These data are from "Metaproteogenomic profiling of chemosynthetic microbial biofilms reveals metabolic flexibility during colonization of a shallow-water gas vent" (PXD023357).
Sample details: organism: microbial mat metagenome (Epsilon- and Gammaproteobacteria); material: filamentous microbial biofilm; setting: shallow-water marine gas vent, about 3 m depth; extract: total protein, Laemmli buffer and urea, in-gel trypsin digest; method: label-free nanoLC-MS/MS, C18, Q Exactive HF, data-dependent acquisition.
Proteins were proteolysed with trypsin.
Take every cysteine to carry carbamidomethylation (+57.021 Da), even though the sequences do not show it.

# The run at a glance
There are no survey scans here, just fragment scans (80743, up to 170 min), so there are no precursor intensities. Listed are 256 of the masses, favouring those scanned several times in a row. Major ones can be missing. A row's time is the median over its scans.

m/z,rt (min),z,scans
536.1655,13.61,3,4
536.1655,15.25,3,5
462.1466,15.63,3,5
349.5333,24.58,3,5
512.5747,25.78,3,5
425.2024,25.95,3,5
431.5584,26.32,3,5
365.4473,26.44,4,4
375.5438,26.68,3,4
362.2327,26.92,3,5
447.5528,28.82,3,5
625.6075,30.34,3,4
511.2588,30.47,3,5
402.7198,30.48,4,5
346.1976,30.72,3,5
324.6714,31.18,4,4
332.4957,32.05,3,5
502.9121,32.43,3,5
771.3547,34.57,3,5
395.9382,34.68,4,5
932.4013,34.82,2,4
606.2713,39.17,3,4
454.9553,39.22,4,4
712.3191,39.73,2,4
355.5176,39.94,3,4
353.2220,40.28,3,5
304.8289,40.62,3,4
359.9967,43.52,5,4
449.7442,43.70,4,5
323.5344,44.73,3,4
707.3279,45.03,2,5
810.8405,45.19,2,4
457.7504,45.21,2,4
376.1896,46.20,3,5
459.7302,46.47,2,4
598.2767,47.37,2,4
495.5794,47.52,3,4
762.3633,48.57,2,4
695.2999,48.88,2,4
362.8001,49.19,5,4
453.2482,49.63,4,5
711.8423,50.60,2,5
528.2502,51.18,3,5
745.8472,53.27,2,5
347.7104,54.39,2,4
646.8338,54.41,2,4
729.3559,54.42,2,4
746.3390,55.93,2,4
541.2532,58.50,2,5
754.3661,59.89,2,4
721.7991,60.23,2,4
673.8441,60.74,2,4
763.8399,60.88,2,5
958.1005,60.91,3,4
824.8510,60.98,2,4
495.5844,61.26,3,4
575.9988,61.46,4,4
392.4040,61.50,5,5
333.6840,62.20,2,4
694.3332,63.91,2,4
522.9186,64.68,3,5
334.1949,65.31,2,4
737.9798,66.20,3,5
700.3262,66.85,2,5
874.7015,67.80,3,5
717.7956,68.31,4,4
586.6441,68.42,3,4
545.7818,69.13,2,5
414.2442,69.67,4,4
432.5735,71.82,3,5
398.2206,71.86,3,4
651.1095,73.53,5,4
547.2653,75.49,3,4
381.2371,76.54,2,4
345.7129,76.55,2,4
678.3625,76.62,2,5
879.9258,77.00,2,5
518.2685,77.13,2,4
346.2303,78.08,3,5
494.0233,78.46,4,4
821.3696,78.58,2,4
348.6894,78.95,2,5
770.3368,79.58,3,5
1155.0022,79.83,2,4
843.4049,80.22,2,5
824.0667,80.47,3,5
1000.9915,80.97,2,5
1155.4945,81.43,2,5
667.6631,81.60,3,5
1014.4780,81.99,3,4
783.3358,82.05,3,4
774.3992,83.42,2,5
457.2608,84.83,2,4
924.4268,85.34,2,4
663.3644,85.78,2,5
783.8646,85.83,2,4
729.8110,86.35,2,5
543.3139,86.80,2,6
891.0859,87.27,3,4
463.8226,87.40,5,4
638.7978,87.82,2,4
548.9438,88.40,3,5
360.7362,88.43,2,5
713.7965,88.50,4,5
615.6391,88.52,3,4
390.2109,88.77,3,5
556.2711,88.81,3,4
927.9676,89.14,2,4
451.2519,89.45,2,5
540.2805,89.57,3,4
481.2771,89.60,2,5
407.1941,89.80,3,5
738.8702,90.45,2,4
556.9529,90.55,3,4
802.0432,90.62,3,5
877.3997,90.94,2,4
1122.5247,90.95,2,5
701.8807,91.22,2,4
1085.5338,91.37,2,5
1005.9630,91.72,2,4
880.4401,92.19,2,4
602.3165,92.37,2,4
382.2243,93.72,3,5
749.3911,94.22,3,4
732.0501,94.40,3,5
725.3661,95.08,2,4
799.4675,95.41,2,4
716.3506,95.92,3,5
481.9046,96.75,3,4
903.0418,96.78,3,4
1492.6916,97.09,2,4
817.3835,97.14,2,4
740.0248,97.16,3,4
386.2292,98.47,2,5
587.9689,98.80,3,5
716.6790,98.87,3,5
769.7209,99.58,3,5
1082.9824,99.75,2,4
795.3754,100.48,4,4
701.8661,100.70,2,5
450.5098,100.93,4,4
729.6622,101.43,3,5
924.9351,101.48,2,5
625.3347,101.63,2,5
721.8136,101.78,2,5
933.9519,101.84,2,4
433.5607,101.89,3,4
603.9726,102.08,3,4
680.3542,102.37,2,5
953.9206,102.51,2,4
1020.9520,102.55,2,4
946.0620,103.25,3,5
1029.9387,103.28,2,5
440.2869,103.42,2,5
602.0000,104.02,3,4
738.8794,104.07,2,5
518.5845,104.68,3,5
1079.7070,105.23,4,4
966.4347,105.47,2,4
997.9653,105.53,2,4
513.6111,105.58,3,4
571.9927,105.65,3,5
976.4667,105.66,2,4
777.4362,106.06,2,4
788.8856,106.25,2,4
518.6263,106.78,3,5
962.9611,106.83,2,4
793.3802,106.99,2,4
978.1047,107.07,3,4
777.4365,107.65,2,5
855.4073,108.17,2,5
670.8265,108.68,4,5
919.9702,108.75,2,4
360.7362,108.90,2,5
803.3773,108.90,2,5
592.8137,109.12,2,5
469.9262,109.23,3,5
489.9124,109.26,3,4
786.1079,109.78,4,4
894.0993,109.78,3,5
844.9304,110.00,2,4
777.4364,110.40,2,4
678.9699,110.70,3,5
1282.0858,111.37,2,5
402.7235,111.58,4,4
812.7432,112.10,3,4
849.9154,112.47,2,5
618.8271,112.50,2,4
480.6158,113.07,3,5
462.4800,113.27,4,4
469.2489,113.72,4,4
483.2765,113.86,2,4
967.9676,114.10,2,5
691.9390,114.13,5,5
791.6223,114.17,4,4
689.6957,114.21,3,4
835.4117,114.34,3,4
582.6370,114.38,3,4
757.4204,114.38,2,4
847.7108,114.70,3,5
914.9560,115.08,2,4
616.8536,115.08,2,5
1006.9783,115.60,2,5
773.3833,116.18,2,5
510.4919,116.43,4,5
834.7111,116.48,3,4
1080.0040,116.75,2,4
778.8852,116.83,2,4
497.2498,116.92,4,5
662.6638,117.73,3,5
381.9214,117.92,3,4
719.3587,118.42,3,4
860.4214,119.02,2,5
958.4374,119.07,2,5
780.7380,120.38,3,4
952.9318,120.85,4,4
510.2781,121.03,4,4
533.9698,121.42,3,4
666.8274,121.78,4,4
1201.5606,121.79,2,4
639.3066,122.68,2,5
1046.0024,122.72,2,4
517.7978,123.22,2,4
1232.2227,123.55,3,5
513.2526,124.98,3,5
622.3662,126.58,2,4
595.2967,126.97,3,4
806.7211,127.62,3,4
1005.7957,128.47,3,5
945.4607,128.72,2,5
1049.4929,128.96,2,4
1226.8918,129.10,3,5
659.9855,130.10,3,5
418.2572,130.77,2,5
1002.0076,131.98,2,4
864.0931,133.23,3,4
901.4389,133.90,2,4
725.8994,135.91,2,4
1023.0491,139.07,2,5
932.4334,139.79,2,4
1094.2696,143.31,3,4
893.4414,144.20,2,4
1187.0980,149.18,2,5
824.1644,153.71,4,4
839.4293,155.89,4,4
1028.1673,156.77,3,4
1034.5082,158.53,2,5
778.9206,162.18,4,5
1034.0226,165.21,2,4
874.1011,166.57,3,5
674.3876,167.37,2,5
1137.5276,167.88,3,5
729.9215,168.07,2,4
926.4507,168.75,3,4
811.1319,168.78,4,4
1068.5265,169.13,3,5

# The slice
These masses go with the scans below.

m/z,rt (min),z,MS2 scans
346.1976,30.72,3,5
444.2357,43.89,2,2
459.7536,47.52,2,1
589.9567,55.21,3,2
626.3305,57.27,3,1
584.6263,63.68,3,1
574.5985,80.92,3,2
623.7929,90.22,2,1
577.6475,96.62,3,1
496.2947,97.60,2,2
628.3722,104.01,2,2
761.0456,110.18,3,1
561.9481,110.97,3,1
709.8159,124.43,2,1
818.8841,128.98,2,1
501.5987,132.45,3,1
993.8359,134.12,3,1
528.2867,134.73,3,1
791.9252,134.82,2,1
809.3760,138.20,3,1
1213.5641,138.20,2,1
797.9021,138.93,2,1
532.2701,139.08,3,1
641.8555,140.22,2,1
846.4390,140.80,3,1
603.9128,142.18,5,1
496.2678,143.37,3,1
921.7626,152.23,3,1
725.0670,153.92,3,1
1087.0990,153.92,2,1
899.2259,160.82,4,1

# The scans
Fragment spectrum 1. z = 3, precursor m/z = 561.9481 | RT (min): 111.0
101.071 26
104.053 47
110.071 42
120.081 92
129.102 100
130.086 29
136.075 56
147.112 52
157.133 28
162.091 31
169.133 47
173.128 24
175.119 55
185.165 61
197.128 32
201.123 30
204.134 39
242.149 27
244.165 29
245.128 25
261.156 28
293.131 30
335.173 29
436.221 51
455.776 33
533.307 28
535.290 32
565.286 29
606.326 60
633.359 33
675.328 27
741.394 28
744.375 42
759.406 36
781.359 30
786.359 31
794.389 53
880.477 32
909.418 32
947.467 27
Assignment: KPLTMTSMGMAVTMGK (confidence 99%)
Annotated peaks:
imm(M): 104.053
y(1)-18: 129.102
y(1)-17: 130.086
y(1): 147.112
y(2): 204.134
y(3): 335.173
y(4): 436.221
y(5): 535.290
y(6): 606.326
b(13)(2+): 675.328
b(7)-18: 741.394
b(7): 759.406
y(8): 794.389
b(9): 947.467

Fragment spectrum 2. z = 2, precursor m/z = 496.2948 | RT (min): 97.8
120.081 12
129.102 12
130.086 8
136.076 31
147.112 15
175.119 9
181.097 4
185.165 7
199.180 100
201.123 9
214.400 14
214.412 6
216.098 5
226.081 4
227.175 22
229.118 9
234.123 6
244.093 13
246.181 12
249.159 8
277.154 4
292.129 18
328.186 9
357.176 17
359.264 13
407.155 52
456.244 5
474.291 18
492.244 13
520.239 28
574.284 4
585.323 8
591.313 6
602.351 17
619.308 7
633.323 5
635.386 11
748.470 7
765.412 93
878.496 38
Assignment: ILYQDLVK (confidence 99%)
Annotated peaks:
y(1)-18: 129.102
y(1)-17: 130.086
imm(Y): 136.076
y(1): 147.112
a(2): 199.180
internal DL-28: 201.123
internal QD-28: 216.098
b(2): 227.175
internal DL: 229.118
internal QD: 244.093
y(2): 246.181
internal LY-28: 249.159
internal LY: 277.154
internal YQ: 292.129
internal DLV: 328.186
internal QDL: 357.176
y(3): 359.264
internal YQD: 407.155
internal QDLV: 456.244
y(4): 474.291
internal LYQD: 520.239
y(5)-17: 585.323
y(5): 602.351
b(5): 633.323
y(6): 765.412
y(7): 878.496

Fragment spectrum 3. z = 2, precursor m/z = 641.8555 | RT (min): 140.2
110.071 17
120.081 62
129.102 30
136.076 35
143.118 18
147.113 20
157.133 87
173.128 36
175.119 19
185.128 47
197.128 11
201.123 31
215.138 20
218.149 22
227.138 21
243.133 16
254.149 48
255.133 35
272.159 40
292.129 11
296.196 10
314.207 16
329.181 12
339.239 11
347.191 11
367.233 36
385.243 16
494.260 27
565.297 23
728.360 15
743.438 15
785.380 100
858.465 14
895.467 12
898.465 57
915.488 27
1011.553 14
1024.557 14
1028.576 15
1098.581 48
Assignment: AISLLGYAFEAK (confidence 99%)
Annotated peaks:
imm(F): 120.081
y(1)-18: 129.102
imm(Y): 136.076
y(1): 147.113
a(2): 157.133
b(2): 185.128
y(2)-17: 201.123
y(2): 218.149
b(3)-18: 254.149
b(3): 272.159
internal GYA: 292.129
internal ISL-18: 296.196
internal ISL: 314.207
y(3)-18: 329.181
y(3): 347.191
b(4)-18: 367.233
b(4): 385.243
y(4): 494.260
y(5): 565.297
y(6): 728.360
y(7): 785.380
y(8): 898.465
y(9): 1011.553
y(10): 1098.581

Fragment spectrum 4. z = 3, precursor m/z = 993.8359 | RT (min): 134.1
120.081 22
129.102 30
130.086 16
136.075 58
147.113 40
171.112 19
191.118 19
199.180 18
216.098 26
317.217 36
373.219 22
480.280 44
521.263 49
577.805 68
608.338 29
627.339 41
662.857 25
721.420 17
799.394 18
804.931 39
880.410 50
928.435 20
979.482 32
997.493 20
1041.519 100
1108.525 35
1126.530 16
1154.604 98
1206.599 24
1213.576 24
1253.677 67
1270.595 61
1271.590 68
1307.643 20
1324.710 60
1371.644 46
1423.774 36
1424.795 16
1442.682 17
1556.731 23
Assignment: IIADRDDIELVAVNATGSEEM[Oxidation]IQYGLK (confidence 98%)
Annotated peaks:
y(1)-18: 129.102
y(1)-17: 130.086
imm(Y): 136.075
y(1): 147.113
internal VA: 171.112
a(2): 199.180
y(3): 317.217
y(4): 480.280
b(9)(2+): 521.263
b(10)(2+): 577.805
y(5): 608.338
b(11)(2+): 627.339
b(12)(2+): 662.857
y(6): 721.420
b(7): 799.394
b(15)(2+): 804.931
y(8)-18: 979.482
y(8): 997.493
b(9): 1041.519
y(9)-18: 1108.525
b(10): 1154.604
y(11)-64: 1206.599
y(10): 1213.576
b(11): 1253.677
y(11): 1270.595
y(11) 13C: 1271.590
y(12)-64: 1307.643
b(12): 1324.710
y(12): 1371.644
b(13): 1423.774
y(13): 1442.682
y(14): 1556.731

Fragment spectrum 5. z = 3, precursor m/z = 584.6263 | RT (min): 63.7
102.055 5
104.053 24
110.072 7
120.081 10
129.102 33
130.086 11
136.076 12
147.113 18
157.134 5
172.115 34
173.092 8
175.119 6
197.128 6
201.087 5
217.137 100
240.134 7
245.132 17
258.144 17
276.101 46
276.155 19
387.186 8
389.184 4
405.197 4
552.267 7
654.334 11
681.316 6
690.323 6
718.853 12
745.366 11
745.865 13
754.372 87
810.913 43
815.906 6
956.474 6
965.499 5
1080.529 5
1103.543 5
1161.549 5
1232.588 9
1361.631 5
Assignment: MLAENIDREKFEEK (confidence 99%)
Annotated peaks:
imm(E): 102.055
imm(M): 104.053
imm(F): 120.081
y(1)-18: 129.102
y(1)-17: 130.086
y(1): 147.113
internal AE-28: 173.092
internal AE: 201.087
a(2): 217.137
b(2): 245.132
y(2)-18: 258.144
y(2): 276.155
y(3)-18: 387.186
y(3): 405.197
y(4): 552.267
y(10)(2+): 654.334
y(11)(2+): 718.853
y(12)-18(2+): 745.366
y(12)-17(2+): 745.865
y(12)(2+): 754.372
y(13)(2+): 810.913
y(7): 965.499
y(8): 1080.529

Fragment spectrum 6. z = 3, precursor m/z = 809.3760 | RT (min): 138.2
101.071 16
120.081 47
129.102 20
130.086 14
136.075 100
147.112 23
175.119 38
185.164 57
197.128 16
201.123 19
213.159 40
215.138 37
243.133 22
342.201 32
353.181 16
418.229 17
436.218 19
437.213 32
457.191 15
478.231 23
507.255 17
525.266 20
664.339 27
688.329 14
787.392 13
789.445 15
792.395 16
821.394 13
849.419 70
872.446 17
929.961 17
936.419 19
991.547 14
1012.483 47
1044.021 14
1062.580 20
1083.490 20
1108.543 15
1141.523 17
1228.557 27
Assignment: EIQTAYLESYSEYGQNIFDR (confidence 60%) or EIQTAYLESYSEYGQNLFDR (confidence 25%)
The sequence fits with Ile and with Leu.
Annotated peaks, taking the likeliest candidate:
imm(Q): 101.071
imm(F): 120.081
imm(Y): 136.075
y(1): 175.119
a(2): 215.138
b(2): 243.133
b(3)-18: 353.181
y(3): 437.213
b(5)-18: 525.266
y(5): 664.339
b(6)-18: 688.329
y(6): 792.395
y(7): 849.419
y(8): 1012.483
y(18)-18(2+): 1083.490
y(9): 1141.523
y(10): 1228.557

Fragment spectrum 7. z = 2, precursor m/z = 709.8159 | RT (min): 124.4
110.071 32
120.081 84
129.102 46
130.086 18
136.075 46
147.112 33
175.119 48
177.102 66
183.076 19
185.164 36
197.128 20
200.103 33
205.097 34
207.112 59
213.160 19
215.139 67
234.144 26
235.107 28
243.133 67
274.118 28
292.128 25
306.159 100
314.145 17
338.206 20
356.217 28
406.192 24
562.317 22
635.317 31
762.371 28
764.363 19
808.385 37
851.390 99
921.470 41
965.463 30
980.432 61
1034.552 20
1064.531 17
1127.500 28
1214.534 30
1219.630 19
Assignment: GFSFESETLDMR (confidence 99%)
Annotated peaks:
imm(F): 120.081
y(1): 175.119
a(2): 177.102
internal TL-18: 197.128
b(2): 205.097
internal FS-28: 207.112
internal TL: 215.139
internal FS: 235.107
b(3)-18: 274.118
b(3): 292.128
y(2): 306.159
y(5): 635.317
y(6): 764.363
y(7): 851.390
y(8): 980.432
y(9): 1127.500
y(10): 1214.534

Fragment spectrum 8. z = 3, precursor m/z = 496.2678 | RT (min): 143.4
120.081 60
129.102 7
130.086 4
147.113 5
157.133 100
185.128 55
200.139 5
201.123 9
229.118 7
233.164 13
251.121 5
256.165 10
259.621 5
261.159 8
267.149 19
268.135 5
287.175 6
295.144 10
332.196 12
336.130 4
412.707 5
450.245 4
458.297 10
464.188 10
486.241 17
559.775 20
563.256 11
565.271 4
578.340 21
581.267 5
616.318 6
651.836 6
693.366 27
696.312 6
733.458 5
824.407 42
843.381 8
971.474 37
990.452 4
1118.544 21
Assignment: ALALFFMDQFRK (confidence 99%)
Annotated peaks:
imm(F): 120.081
y(1)-18: 129.102
y(1)-17: 130.086
y(1): 147.113
a(2): 157.133
b(2): 185.128
internal LF-28: 233.164
b(3): 256.165
internal LF: 261.159
internal FF-28: 267.149
internal FF: 295.144
internal ALF: 332.196
y(6)(2+): 412.707
y(7)(2+): 486.241
y(8)(2+): 559.775
y(4): 578.340
y(9)(2+): 616.318
y(10)(2+): 651.836
y(5): 693.366
y(6): 824.407
y(7): 971.474
y(8): 1118.544

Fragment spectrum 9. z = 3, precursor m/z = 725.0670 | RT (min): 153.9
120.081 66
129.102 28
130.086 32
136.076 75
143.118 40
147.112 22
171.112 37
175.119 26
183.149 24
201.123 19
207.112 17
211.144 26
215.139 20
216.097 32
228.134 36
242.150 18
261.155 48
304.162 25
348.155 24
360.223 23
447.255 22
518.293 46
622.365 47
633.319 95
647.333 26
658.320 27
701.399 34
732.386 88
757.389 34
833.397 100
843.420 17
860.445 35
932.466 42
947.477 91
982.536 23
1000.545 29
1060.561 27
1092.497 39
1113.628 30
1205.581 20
Assignment: GIGFVQVPTTLLSQVDASVGGK (confidence 99%)
Annotated peaks:
imm(F): 120.081
y(1)-18: 129.102
y(1)-17: 130.086
a(2): 143.118
y(1): 147.112
b(2): 171.112
internal LS: 201.123
internal TL: 215.139
internal SQ: 216.097
b(3): 228.134
y(3): 261.155
y(4): 360.223
y(5): 447.255
y(6): 518.293
y(7): 633.319
b(7): 701.399
y(8): 732.386
y(9)-17: 843.420
y(9): 860.445
y(10): 947.477
b(10)-18: 982.536
b(10): 1000.545
y(11): 1060.561
b(11): 1113.628

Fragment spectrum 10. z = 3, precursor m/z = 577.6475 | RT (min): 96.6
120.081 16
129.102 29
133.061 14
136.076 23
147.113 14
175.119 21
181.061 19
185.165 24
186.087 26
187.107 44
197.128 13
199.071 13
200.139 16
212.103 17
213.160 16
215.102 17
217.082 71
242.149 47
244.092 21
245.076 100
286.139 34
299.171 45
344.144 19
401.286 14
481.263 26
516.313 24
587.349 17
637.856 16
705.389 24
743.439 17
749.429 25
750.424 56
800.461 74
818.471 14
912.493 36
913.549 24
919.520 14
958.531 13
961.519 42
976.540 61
Assignment: DEVIANIGTIANSGTKK (confidence 99%)
Annotated peaks:
y(1)-18: 129.102
y(1): 147.113
a(2): 217.082
b(2): 245.076
internal IAN: 299.171
b(3): 344.144
y(13)(2+): 637.856
y(7): 705.389
y(8)-18: 800.461
y(8): 818.471
y(9): 919.520
y(10)-18: 958.531
y(10): 976.540

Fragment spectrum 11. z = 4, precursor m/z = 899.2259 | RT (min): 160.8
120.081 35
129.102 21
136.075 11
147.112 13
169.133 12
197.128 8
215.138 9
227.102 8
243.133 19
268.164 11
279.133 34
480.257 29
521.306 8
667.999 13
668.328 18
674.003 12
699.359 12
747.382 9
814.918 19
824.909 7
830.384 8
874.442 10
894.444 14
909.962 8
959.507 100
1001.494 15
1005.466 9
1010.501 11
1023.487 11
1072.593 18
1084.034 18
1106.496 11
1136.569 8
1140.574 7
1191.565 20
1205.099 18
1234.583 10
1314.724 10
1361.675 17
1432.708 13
Assignment: ATGLKDEDFEKPFIGVANSFIEIIPGHFFLNK (confidence 90%)
Annotated peaks:
imm(F): 120.081
y(1)-18: 129.102
y(1): 147.112
internal IE-28: 215.138
internal IE: 243.133
internal IPG: 268.164
y(8)(2+): 480.257
y(4): 521.306
b(19)(3+): 674.003
internal PGHFFL: 699.359
b(15)(2+): 824.909
b(8): 830.384
b(16)(2+): 874.442
b(17)(2+): 909.962
y(8): 959.507
b(19)-18(2+): 1001.494
b(19)(2+): 1010.501
y(9): 1072.593
b(20)(2+): 1084.034
b(10): 1106.496
b(21)(2+): 1140.574
b(22)(2+): 1205.099
b(11): 1234.583
y(11): 1314.724

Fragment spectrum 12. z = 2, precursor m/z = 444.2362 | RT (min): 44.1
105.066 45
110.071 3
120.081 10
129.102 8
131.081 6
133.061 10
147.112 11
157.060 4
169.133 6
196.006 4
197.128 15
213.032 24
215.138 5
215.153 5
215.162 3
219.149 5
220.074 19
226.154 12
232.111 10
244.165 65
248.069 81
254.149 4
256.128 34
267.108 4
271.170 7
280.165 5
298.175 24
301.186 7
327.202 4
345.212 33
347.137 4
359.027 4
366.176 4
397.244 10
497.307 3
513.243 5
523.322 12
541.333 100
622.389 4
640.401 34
Assignment: CSVLPSPK (confidence 80%)
Annotated peaks:
y(1)-18: 129.102
y(1): 147.112
a(2): 220.074
y(2)-18: 226.154
y(2): 244.165
b(2): 248.069
y(5)(2+): 271.170
internal LPS-18: 280.165
internal LPS: 298.175
b(3): 347.137
internal SVLP: 397.244
y(5)-18: 523.322
y(5): 541.333
y(6)-18: 622.389
y(6): 640.401

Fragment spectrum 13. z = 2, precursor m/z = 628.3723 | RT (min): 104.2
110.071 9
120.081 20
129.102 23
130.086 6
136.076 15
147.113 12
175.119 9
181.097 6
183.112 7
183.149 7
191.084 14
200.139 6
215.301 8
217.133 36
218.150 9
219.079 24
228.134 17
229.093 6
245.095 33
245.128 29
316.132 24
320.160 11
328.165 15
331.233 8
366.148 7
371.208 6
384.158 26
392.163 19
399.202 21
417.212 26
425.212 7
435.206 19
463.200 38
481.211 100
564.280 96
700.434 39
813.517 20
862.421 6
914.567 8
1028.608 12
Assignment: INNTIGQALLAK (confidence 90%) or INNTIAQGLLAK (confidence 5%)
Another sequence also explains some of the peaks.
Annotated peaks, taking the likeliest candidate:
y(1)-18: 129.102
y(1)-17: 130.086
y(1): 147.113
a(2): 200.139
y(2): 218.150
b(2): 228.134
y(3): 331.233
b(4)-18: 425.212
y(7): 700.434
y(8): 813.517
y(9): 914.567
y(10): 1028.608

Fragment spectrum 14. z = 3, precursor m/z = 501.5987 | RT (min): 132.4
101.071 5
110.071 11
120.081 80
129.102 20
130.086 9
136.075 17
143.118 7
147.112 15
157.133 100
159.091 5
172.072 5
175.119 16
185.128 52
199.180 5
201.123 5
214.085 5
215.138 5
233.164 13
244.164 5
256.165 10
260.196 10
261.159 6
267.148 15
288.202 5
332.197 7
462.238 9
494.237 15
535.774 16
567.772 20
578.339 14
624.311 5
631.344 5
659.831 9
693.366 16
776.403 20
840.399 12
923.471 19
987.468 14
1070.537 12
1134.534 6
Compared with scan 8, the neutral mass is about 15.99 Da heavier. The peaks in common include that scan's b(2), b(3), y(1), y(4) and y(5). Shifted by that mass, divided by the ion's charge: scan 8's y(6) to 840.399, y(7) to 987.468, y(7)(2+) to 494.237, y(8) to 1134.534, y(8)(2+) to 567.772.
Assignment: ALALFFM[Oxidation]DQFRK (confidence 99%)
Annotated peaks:
imm(Q): 101.071
imm(F): 120.081
y(1)-18: 129.102
y(1)-17: 130.086
y(1): 147.112
a(2): 157.133
b(2): 185.128
internal LF-28: 233.164
b(3): 256.165
internal LF: 261.159
internal ALF: 332.197
y(7)-64(2+): 462.238
y(7)(2+): 494.237
y(8)-64(2+): 535.774
y(8)(2+): 567.772
y(4): 578.339
y(9)(2+): 624.311
y(10)(2+): 659.831
y(5): 693.366
y(6)-64: 776.403
y(6): 840.399
y(7)-64: 923.471
y(7): 987.468
y(8)-64: 1070.537
y(8): 1134.534

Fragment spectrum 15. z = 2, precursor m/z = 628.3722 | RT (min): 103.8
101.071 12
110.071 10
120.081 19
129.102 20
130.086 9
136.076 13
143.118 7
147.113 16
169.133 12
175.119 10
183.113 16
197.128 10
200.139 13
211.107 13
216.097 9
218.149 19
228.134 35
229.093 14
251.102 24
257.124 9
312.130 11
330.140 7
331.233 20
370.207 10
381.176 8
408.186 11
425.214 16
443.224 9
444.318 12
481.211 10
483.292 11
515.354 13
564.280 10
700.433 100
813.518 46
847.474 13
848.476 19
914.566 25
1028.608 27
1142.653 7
The same precursor as scan 13 and at about the same time. Recurring here: scan 13's b(2), y(1), y(2), y(3), y(7), y(8), y(9) and y(10).
Assignment: INNTIGQALLAK (confidence 99%)
Annotated peaks:
imm(Q): 101.071
y(1)-18: 129.102
y(1)-17: 130.086
y(1): 147.113
a(2): 200.139
b(2)-17: 211.107
internal NT: 216.097
y(2): 218.149
b(2): 228.134
internal NN: 229.093
internal GQA: 257.124
internal NNT-18: 312.130
internal NNT: 330.140
y(3): 331.233
internal IGQA: 370.207
b(4)-18: 425.214
b(4): 443.224
y(4): 444.318
y(5): 515.354
y(7): 700.433
y(8): 813.518
y(9): 914.566
y(10): 1028.608
y(11): 1142.653

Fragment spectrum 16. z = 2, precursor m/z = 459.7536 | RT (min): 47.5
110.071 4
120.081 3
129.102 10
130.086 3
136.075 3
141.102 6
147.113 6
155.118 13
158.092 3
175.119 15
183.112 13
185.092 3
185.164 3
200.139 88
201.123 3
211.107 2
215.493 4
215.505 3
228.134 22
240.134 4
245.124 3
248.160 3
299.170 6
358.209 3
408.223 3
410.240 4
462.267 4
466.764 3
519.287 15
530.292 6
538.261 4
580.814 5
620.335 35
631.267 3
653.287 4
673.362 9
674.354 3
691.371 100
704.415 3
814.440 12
Assignment: NIATGSLSR (confidence 99%)
Annotated peaks:
y(1)-17: 158.092
y(1): 175.119
internal SL-18: 183.112
a(2): 200.139
internal SL: 201.123
b(2)-17: 211.107
b(2): 228.134
y(2)-17: 245.124
b(3): 299.170
y(3)-17: 358.209
y(4): 462.267
y(5): 519.287
y(6): 620.335
y(7)-18: 673.362
y(7): 691.371

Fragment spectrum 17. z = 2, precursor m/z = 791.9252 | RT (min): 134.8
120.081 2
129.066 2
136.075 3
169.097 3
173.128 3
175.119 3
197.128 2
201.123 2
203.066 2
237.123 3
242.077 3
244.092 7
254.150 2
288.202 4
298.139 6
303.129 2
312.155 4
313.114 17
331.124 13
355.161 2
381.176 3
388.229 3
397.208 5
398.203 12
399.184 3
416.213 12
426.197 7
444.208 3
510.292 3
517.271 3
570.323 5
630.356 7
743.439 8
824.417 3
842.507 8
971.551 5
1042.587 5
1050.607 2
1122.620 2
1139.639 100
Assignment: AGDSIPAEVILEVNR (confidence 99%)
Annotated peaks:
b(2): 129.066
internal PA: 169.097
internal SI-28: 173.128
y(1): 175.119
internal SI: 201.123
internal DS: 203.066
b(3): 244.092
internal PAE: 298.139
a(4): 303.129
b(4)-18: 313.114
b(4): 331.124
y(3): 388.229
internal PAEV: 397.208
a(5): 416.213
b(5)-18: 426.197
b(5): 444.208
internal PAEVI: 510.292
y(4): 517.271
y(10)(2+): 570.323
y(5): 630.356
y(6): 743.439
y(7): 842.507
y(8): 971.551
y(9): 1042.587
y(10)-17: 1122.620
y(10): 1139.639

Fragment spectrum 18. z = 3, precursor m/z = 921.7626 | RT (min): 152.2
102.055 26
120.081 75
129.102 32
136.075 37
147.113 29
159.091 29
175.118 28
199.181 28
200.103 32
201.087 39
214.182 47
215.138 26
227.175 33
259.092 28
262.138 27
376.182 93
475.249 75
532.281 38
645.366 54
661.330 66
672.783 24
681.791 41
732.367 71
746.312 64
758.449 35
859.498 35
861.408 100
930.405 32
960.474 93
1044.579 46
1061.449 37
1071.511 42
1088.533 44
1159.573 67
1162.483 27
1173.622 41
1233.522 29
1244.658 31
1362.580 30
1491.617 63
Assignment: FDFSHPQAMTAEELAQVEAWVNDK (confidence 99%)
Annotated peaks:
imm(E): 102.055
imm(F): 120.081
y(1)-18: 129.102
y(1): 147.113
imm(W): 159.091
internal QA: 200.103
internal AE: 201.087
internal EE: 259.092
y(2): 262.138
y(3): 376.182
y(4): 475.249
y(5): 661.330
b(12)-18(2+): 672.783
b(12)(2+): 681.791
y(6): 732.367
b(13)(2+): 746.312
y(7): 861.408
b(8): 930.405
y(8): 960.474
b(9): 1061.449
y(9)-17: 1071.511
y(9): 1088.533
y(10): 1159.573
b(11): 1233.522
b(12): 1362.580
b(13): 1491.617

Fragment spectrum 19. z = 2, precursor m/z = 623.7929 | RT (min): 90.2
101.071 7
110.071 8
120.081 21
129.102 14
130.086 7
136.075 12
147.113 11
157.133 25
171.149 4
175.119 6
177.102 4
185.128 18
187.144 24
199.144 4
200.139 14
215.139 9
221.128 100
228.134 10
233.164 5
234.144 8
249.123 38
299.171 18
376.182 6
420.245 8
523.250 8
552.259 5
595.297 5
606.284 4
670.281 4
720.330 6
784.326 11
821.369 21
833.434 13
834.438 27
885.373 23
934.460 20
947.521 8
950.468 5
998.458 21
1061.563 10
Assignment: TFLTNM[Oxidation]FNDK (confidence 99%)
Annotated peaks:
imm(F): 120.081
y(1)-18: 129.102
y(1)-17: 130.086
y(1): 147.113
internal LT-28: 187.144
internal LT: 215.139
a(2): 221.128
b(2): 249.123
y(3): 376.182
y(4): 523.250
y(5)-64: 606.284
y(5): 670.281
y(6)-64: 720.330
y(6): 784.326
y(7): 885.373
y(8)-64: 934.460
y(8): 998.458

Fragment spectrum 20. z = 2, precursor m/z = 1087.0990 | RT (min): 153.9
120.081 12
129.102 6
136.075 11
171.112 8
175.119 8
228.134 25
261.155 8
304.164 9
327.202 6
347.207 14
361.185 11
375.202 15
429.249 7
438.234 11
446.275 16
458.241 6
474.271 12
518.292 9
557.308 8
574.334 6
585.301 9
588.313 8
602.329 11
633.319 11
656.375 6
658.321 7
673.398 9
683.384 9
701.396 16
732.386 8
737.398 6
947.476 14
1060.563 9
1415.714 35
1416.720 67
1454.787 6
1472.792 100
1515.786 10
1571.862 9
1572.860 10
Same neutral mass as scan 9, at another charge and at about the same time. Shared peaks include that scan's b(3), b(7), y(3), y(6), y(7), y(8), y(10) and y(11).
Assignment: GIGFVQVPTTLLSQVDASVGGK (confidence 99%)
Annotated peaks:
imm(F): 120.081
y(1)-18: 129.102
b(2): 171.112
b(3): 228.134
y(3): 261.155
internal GFV: 304.164
internal VQV: 327.202
a(4): 347.207
b(4): 375.202
y(5)-18: 429.249
a(5): 446.275
b(5): 474.271
y(6): 518.292
a(6): 574.334
b(6)-17: 585.301
b(6): 602.329
y(7): 633.319
a(7): 673.398
b(7)-18: 683.384
b(7): 701.396
y(8): 732.386
y(10): 947.476
y(11): 1060.563
y(15)-18: 1454.787
y(15): 1472.792
y(16): 1571.862
y(16) 13C: 1572.860

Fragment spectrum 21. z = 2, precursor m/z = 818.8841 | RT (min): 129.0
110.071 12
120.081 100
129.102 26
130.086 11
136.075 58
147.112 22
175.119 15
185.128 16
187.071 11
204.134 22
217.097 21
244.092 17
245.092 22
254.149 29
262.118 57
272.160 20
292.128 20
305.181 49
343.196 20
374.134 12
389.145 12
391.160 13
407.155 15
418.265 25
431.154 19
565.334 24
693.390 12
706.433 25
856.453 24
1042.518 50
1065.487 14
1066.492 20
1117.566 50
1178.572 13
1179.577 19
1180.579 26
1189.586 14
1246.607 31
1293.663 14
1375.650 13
Assignment: no confident match

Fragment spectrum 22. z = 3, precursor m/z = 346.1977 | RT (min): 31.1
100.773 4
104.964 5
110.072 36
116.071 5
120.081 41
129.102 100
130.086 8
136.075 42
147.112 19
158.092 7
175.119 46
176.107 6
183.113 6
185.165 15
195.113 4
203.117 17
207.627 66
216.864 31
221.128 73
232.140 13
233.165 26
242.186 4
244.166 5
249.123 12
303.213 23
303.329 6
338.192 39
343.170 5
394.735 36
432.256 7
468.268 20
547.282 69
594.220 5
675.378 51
Assignment: unidentified

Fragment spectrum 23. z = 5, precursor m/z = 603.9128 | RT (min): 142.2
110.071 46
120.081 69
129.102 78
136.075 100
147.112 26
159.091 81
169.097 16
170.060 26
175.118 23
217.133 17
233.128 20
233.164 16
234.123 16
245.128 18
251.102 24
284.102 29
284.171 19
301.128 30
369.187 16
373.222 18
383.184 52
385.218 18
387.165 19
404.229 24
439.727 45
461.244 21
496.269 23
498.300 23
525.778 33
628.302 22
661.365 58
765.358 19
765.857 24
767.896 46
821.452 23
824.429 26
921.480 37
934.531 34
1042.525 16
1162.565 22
Assignment: WNFLPFKPGLVGGHCIGVDPYYLTHK (confidence 90%)
Annotated peaks:
imm(H): 110.071
imm(F): 120.081
y(1)-18: 129.102
imm(Y): 136.075
y(1): 147.112
imm(W): 159.091
internal PF-28: 217.133
internal PF: 245.128
b(2)-17: 284.102
y(2): 284.171
b(2): 301.128
internal PFK: 373.222
y(3): 385.218
y(7)(2+): 461.244
y(4): 498.300
y(5): 661.365
y(6): 824.429
y(7): 921.480

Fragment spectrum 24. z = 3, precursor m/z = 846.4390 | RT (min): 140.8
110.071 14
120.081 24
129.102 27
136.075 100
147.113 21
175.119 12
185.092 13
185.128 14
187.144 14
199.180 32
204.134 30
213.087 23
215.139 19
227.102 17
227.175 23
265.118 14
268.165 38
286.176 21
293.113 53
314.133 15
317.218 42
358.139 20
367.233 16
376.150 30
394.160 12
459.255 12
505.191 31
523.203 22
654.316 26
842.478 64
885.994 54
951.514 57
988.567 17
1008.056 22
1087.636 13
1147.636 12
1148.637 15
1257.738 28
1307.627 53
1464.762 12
Assignment: ETYEIMSPESIGLVKDDTLVLGK (confidence 99%)
Annotated peaks:
y(1)-18: 129.102
imm(Y): 136.075
y(1): 147.113
internal SP: 185.092
internal TL-28: 187.144
y(2): 204.134
b(2)-18: 213.087
internal TL: 215.139
internal PE: 227.102
internal TY: 265.118
internal YE: 293.113
internal SPE: 314.133
y(3): 317.218
b(3)-18: 376.150
b(3): 394.160
b(4)-18: 505.191
b(4): 523.203
y(16)(2+): 842.478
y(17)(2+): 885.994
y(18)(2+): 951.514
y(9): 988.567
y(19)(2+): 1008.056
y(10): 1087.636
y(12): 1257.738

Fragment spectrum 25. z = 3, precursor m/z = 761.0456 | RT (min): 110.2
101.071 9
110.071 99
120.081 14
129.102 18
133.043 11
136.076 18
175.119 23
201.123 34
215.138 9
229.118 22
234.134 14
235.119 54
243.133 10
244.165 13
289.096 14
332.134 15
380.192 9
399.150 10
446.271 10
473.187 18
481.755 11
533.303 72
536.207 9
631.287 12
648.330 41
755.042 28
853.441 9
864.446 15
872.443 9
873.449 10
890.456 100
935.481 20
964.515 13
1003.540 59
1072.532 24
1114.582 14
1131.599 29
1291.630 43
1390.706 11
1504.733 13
Assignment: HPDADKLNVCQIETN[Deamidated]IGTVR (confidence 80%)
Annotated peaks:
imm(Q): 101.071
imm(H): 110.071
imm(C(cam)): 133.043
y(1): 175.119
internal TV: 201.123
internal IE-28: 215.138
internal N[Deamidated]I: 229.118
b(2): 235.119
internal IE: 243.133
internal CQ: 289.096
b(3)-18: 332.134
b(7)-18(2+): 380.192
internal PDAD: 399.150
b(5): 536.207
b(11)-17(2+): 631.287
precursor-18(3+): 755.042
y(8)-18: 872.443
y(8): 890.456
y(9): 1003.540
y(19)(2+): 1072.532
y(10)-17: 1114.582
y(10): 1131.599
y(11): 1291.630
y(12): 1390.706
y(13): 1504.733

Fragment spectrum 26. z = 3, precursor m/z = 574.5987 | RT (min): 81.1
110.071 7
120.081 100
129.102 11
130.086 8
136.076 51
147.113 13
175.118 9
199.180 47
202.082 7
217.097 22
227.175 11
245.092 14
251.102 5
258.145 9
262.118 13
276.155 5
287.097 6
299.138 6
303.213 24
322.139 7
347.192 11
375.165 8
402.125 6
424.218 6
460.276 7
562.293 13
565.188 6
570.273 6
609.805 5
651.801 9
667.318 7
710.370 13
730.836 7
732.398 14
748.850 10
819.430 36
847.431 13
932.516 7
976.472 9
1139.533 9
Assignment: FNSAYYEHSYLAEK (confidence 99%)
Annotated peaks:
imm(H): 110.071
imm(F): 120.081
y(1)-18: 129.102
y(1)-17: 130.086
imm(Y): 136.076
y(1): 147.113
internal NS: 202.082
b(2)-17: 245.092
internal SY: 251.102
y(2)-18: 258.145
b(2): 262.118
y(2): 276.155
internal SAY: 322.139
y(3): 347.192
y(7)(2+): 424.218
y(4): 460.276
y(9)(2+): 570.273
y(10)(2+): 651.801
y(6): 710.370
y(12)(2+): 730.836
y(7): 847.431
y(8): 976.472
y(9): 1139.533

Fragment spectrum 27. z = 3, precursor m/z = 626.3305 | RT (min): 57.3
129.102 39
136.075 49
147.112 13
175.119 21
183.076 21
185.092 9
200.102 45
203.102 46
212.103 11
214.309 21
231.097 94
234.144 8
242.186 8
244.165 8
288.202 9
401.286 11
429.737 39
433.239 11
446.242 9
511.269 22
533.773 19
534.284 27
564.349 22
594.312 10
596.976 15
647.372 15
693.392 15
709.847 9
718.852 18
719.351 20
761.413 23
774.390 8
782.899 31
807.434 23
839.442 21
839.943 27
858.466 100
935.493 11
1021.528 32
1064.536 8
Assignment: AQLKEDKEQNEYLLR (confidence 99%)
Annotated peaks:
imm(Y): 136.075
y(1): 175.119
b(2)-17: 183.076
b(2): 200.102
y(2): 288.202
y(3): 401.286
y(4): 564.349
y(5): 693.392
y(11)-18(2+): 709.847
y(11)(2+): 718.852
y(11)(2+) 13C: 719.351
y(12)-17(2+): 774.390
y(12)(2+): 782.899
y(6): 807.434
y(13)(2+): 839.442
y(13)(2+) 13C: 839.943
y(7): 935.493
y(8): 1064.536

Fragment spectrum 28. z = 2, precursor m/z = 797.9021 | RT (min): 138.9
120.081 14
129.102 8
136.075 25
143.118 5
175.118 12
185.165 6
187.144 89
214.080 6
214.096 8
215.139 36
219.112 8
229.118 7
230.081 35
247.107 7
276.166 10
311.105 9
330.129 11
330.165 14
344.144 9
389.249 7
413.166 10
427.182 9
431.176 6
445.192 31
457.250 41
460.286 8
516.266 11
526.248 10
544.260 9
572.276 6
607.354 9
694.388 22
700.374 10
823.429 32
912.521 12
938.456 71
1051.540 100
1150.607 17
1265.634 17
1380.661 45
Assignment: TLDDVLN[Deamidated]ESFAITR (confidence 99%)
Annotated peaks:
imm(F): 120.081
y(1): 175.118
a(2): 187.144
b(2): 215.139
internal FA: 219.112
internal LD: 229.118
y(2): 276.166
internal DDV: 330.129
b(3): 330.165
internal LDD: 344.144
y(3): 389.249
b(4)-18: 427.182
b(4): 445.192
y(4): 460.286
a(5): 516.266
b(5)-18: 526.248
b(5): 544.260
y(5): 607.354
y(6): 694.388
y(7): 823.429
y(8): 938.456
y(9): 1051.540
y(10): 1150.607
y(11): 1265.634
y(12): 1380.661

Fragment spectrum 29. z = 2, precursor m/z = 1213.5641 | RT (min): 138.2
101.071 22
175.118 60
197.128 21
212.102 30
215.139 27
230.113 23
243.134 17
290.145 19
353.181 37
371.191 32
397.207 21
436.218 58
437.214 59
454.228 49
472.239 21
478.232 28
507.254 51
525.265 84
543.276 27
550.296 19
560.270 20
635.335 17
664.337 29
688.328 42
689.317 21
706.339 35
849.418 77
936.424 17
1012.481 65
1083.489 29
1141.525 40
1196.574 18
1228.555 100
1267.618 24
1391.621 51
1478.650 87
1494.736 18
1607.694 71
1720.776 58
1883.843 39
Assignment: EIQTAYLESYSEYGQNIFDR (confidence 70%) or EIQTAYLESYSEYGQNLFDR (confidence 30%)
The sequence fits with Ile and with Leu.
Annotated peaks, taking the likeliest candidate:
imm(Q): 101.071
y(1): 175.118
internal QT-18: 212.102
a(2): 215.139
internal QT: 230.113
b(2): 243.134
y(2): 290.145
b(3)-18: 353.181
b(3): 371.191
y(3): 437.214
b(4)-18: 454.228
b(4): 472.239
b(5)-18: 525.265
b(5): 543.276
y(4): 550.296
y(5): 664.337
b(6)-18: 688.328
b(6)-17: 689.317
b(6): 706.339
y(7): 849.418
y(8): 1012.481
y(18)-18(2+): 1083.489
y(9): 1141.525
y(10): 1228.555
y(11): 1391.621
y(12): 1478.650
y(13): 1607.694
y(14): 1720.776
y(15): 1883.843

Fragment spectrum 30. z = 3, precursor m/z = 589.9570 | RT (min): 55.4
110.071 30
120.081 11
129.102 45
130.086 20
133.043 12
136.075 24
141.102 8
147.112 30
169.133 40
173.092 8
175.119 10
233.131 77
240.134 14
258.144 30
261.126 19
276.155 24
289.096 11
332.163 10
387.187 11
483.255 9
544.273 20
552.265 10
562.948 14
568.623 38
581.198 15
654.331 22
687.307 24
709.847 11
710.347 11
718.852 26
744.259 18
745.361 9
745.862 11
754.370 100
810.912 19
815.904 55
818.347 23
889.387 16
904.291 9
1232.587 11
Relative to scan 5, this peptide measures about 15.99 Da heavier. Recurring here: scan 5's y(1), y(2), y(4), y(10)(2+), y(11)(2+), y(12)(2+) and y(13)(2+). Moved by the same mass: that scan's b(2) to 261.126.
Assignment: M[Oxidation]LAENIDREKFEEK (confidence 99%)
Annotated peaks:
imm(F): 120.081
y(1)-18: 129.102
y(1)-17: 130.086
y(1): 147.112
a(2): 233.131
y(2)-18: 258.144
b(2): 261.126
y(2): 276.155
b(3): 332.163
y(3)-18: 387.187
y(7)(2+): 483.255
y(4): 552.265
precursor-64(3+): 568.623
y(10)(2+): 654.331
y(11)-18(2+): 709.847
y(11)-18(2+) 13C: 710.347
y(11)(2+): 718.852
y(12)-18(2+): 745.361
y(12)-17(2+): 745.862
y(12)(2+): 754.370
y(13)(2+): 810.912

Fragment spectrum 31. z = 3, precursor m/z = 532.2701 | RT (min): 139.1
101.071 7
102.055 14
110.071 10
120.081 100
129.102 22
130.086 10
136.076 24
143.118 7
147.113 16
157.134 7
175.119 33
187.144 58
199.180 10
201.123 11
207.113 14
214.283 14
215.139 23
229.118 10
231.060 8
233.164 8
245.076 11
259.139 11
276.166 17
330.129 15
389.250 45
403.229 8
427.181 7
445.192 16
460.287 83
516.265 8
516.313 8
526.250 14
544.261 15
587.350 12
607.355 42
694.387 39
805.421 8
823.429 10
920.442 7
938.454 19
Same neutral mass as scan 28, at another charge and at about the same time. Recurring here: that scan's y(1), y(2), y(3), y(4), y(5), y(6), y(7) and y(8).
Assignment: TLDDVLN[Deamidated]ESFAITR (confidence 99%)
Annotated peaks:
imm(E): 102.055
imm(F): 120.081
y(1): 175.119
a(2): 187.144
internal LD-28: 201.123
b(2): 215.139
internal LD: 229.118
internal DD: 231.060
internal N[Deamidated]E: 245.076
y(2)-17: 259.139
y(2): 276.166
internal DDV: 330.129
y(3): 389.250
b(4)-18: 427.181
b(4): 445.192
y(4): 460.287
a(5): 516.265
b(5)-18: 526.250
b(5): 544.261
y(5): 607.355
y(6): 694.387
y(7)-18: 805.421
y(7): 823.429
y(8)-18: 920.442
y(8): 938.454

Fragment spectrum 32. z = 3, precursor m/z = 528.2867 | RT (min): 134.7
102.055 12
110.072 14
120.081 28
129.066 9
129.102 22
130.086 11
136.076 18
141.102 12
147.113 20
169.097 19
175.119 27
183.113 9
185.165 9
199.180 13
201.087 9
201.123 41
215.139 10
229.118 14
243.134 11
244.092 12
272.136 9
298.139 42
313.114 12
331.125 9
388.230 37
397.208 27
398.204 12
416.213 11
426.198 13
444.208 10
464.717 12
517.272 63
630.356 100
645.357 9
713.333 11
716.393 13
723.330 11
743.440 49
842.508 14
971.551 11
Same neutral mass as scan 17, at another charge and at about the same time. Shared peaks include that scan's b(5), y(1), y(3), y(4), y(5), y(6), y(7) and y(8).
Assignment: AGDSIPAEVILEVNR (confidence 99%)
Annotated peaks:
imm(E): 102.055
b(2): 129.066
internal PA-28: 141.102
internal PA: 169.097
y(1): 175.119
internal SI-18: 183.113
internal AE: 201.087
internal SI: 201.123
internal LE-28: 215.139
internal EV: 229.118
internal LE: 243.134
b(3): 244.092
y(2)-17: 272.136
internal PAE: 298.139
b(4)-18: 313.114
b(4): 331.125
y(3): 388.230
internal PAEV: 397.208
a(5): 416.213
b(5)-18: 426.198
b(5): 444.208
y(4): 517.272
y(5): 630.356
b(8)-18: 723.330
y(6): 743.440
y(7): 842.508
y(8): 971.551

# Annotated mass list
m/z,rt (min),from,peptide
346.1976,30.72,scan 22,unassigned
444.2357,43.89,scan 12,CSVLPSPK (uncertain)
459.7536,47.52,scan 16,NIATGSLSR
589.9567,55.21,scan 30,M[Oxidation]LAENIDREKFEEK
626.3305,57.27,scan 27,AQLKEDKEQNEYLLR
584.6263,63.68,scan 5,MLAENIDREKFEEK
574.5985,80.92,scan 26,FNSAYYEHSYLAEK
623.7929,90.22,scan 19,TFLTNM[Oxidation]FNDK
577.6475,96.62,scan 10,DEVIANIGTIANSGTKK
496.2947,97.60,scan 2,ILYQDLVK
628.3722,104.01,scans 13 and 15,INNTIGQALLAK
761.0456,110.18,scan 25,HPDADKLNVCQIETN[Deamidated]IGTVR (uncertain)
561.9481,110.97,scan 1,KPLTMTSMGMAVTMGK
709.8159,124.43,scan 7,GFSFESETLDMR
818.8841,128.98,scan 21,unassigned
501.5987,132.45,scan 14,ALALFFM[Oxidation]DQFRK
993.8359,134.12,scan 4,IIADRDDIELVAVNATGSEEM[Oxidation]IQYGLK
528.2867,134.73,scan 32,AGDSIPAEVILEVNR
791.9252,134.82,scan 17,AGDSIPAEVILEVNR
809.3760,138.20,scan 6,EIQTAYLESYSEYGQNIFDR (I or L uncertain)
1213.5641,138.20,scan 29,EIQTAYLESYSEYGQNIFDR (I or L uncertain)
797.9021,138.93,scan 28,TLDDVLN[Deamidated]ESFAITR
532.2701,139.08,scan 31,TLDDVLN[Deamidated]ESFAITR
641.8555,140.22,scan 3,AISLLGYAFEAK
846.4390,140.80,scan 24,ETYEIMSPESIGLVKDDTLVLGK
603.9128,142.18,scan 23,WNFLPFKPGLVGGHCIGVDPYYLTHK
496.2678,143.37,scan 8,ALALFFMDQFRK
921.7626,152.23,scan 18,FDFSHPQAMTAEELAQVEAWVNDK
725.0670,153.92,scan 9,GIGFVQVPTTLLSQVDASVGGK
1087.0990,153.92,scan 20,GIGFVQVPTTLLSQVDASVGGK
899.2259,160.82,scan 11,ATGLKDEDFEKPFIGVANSFIEIIPGHFFLNK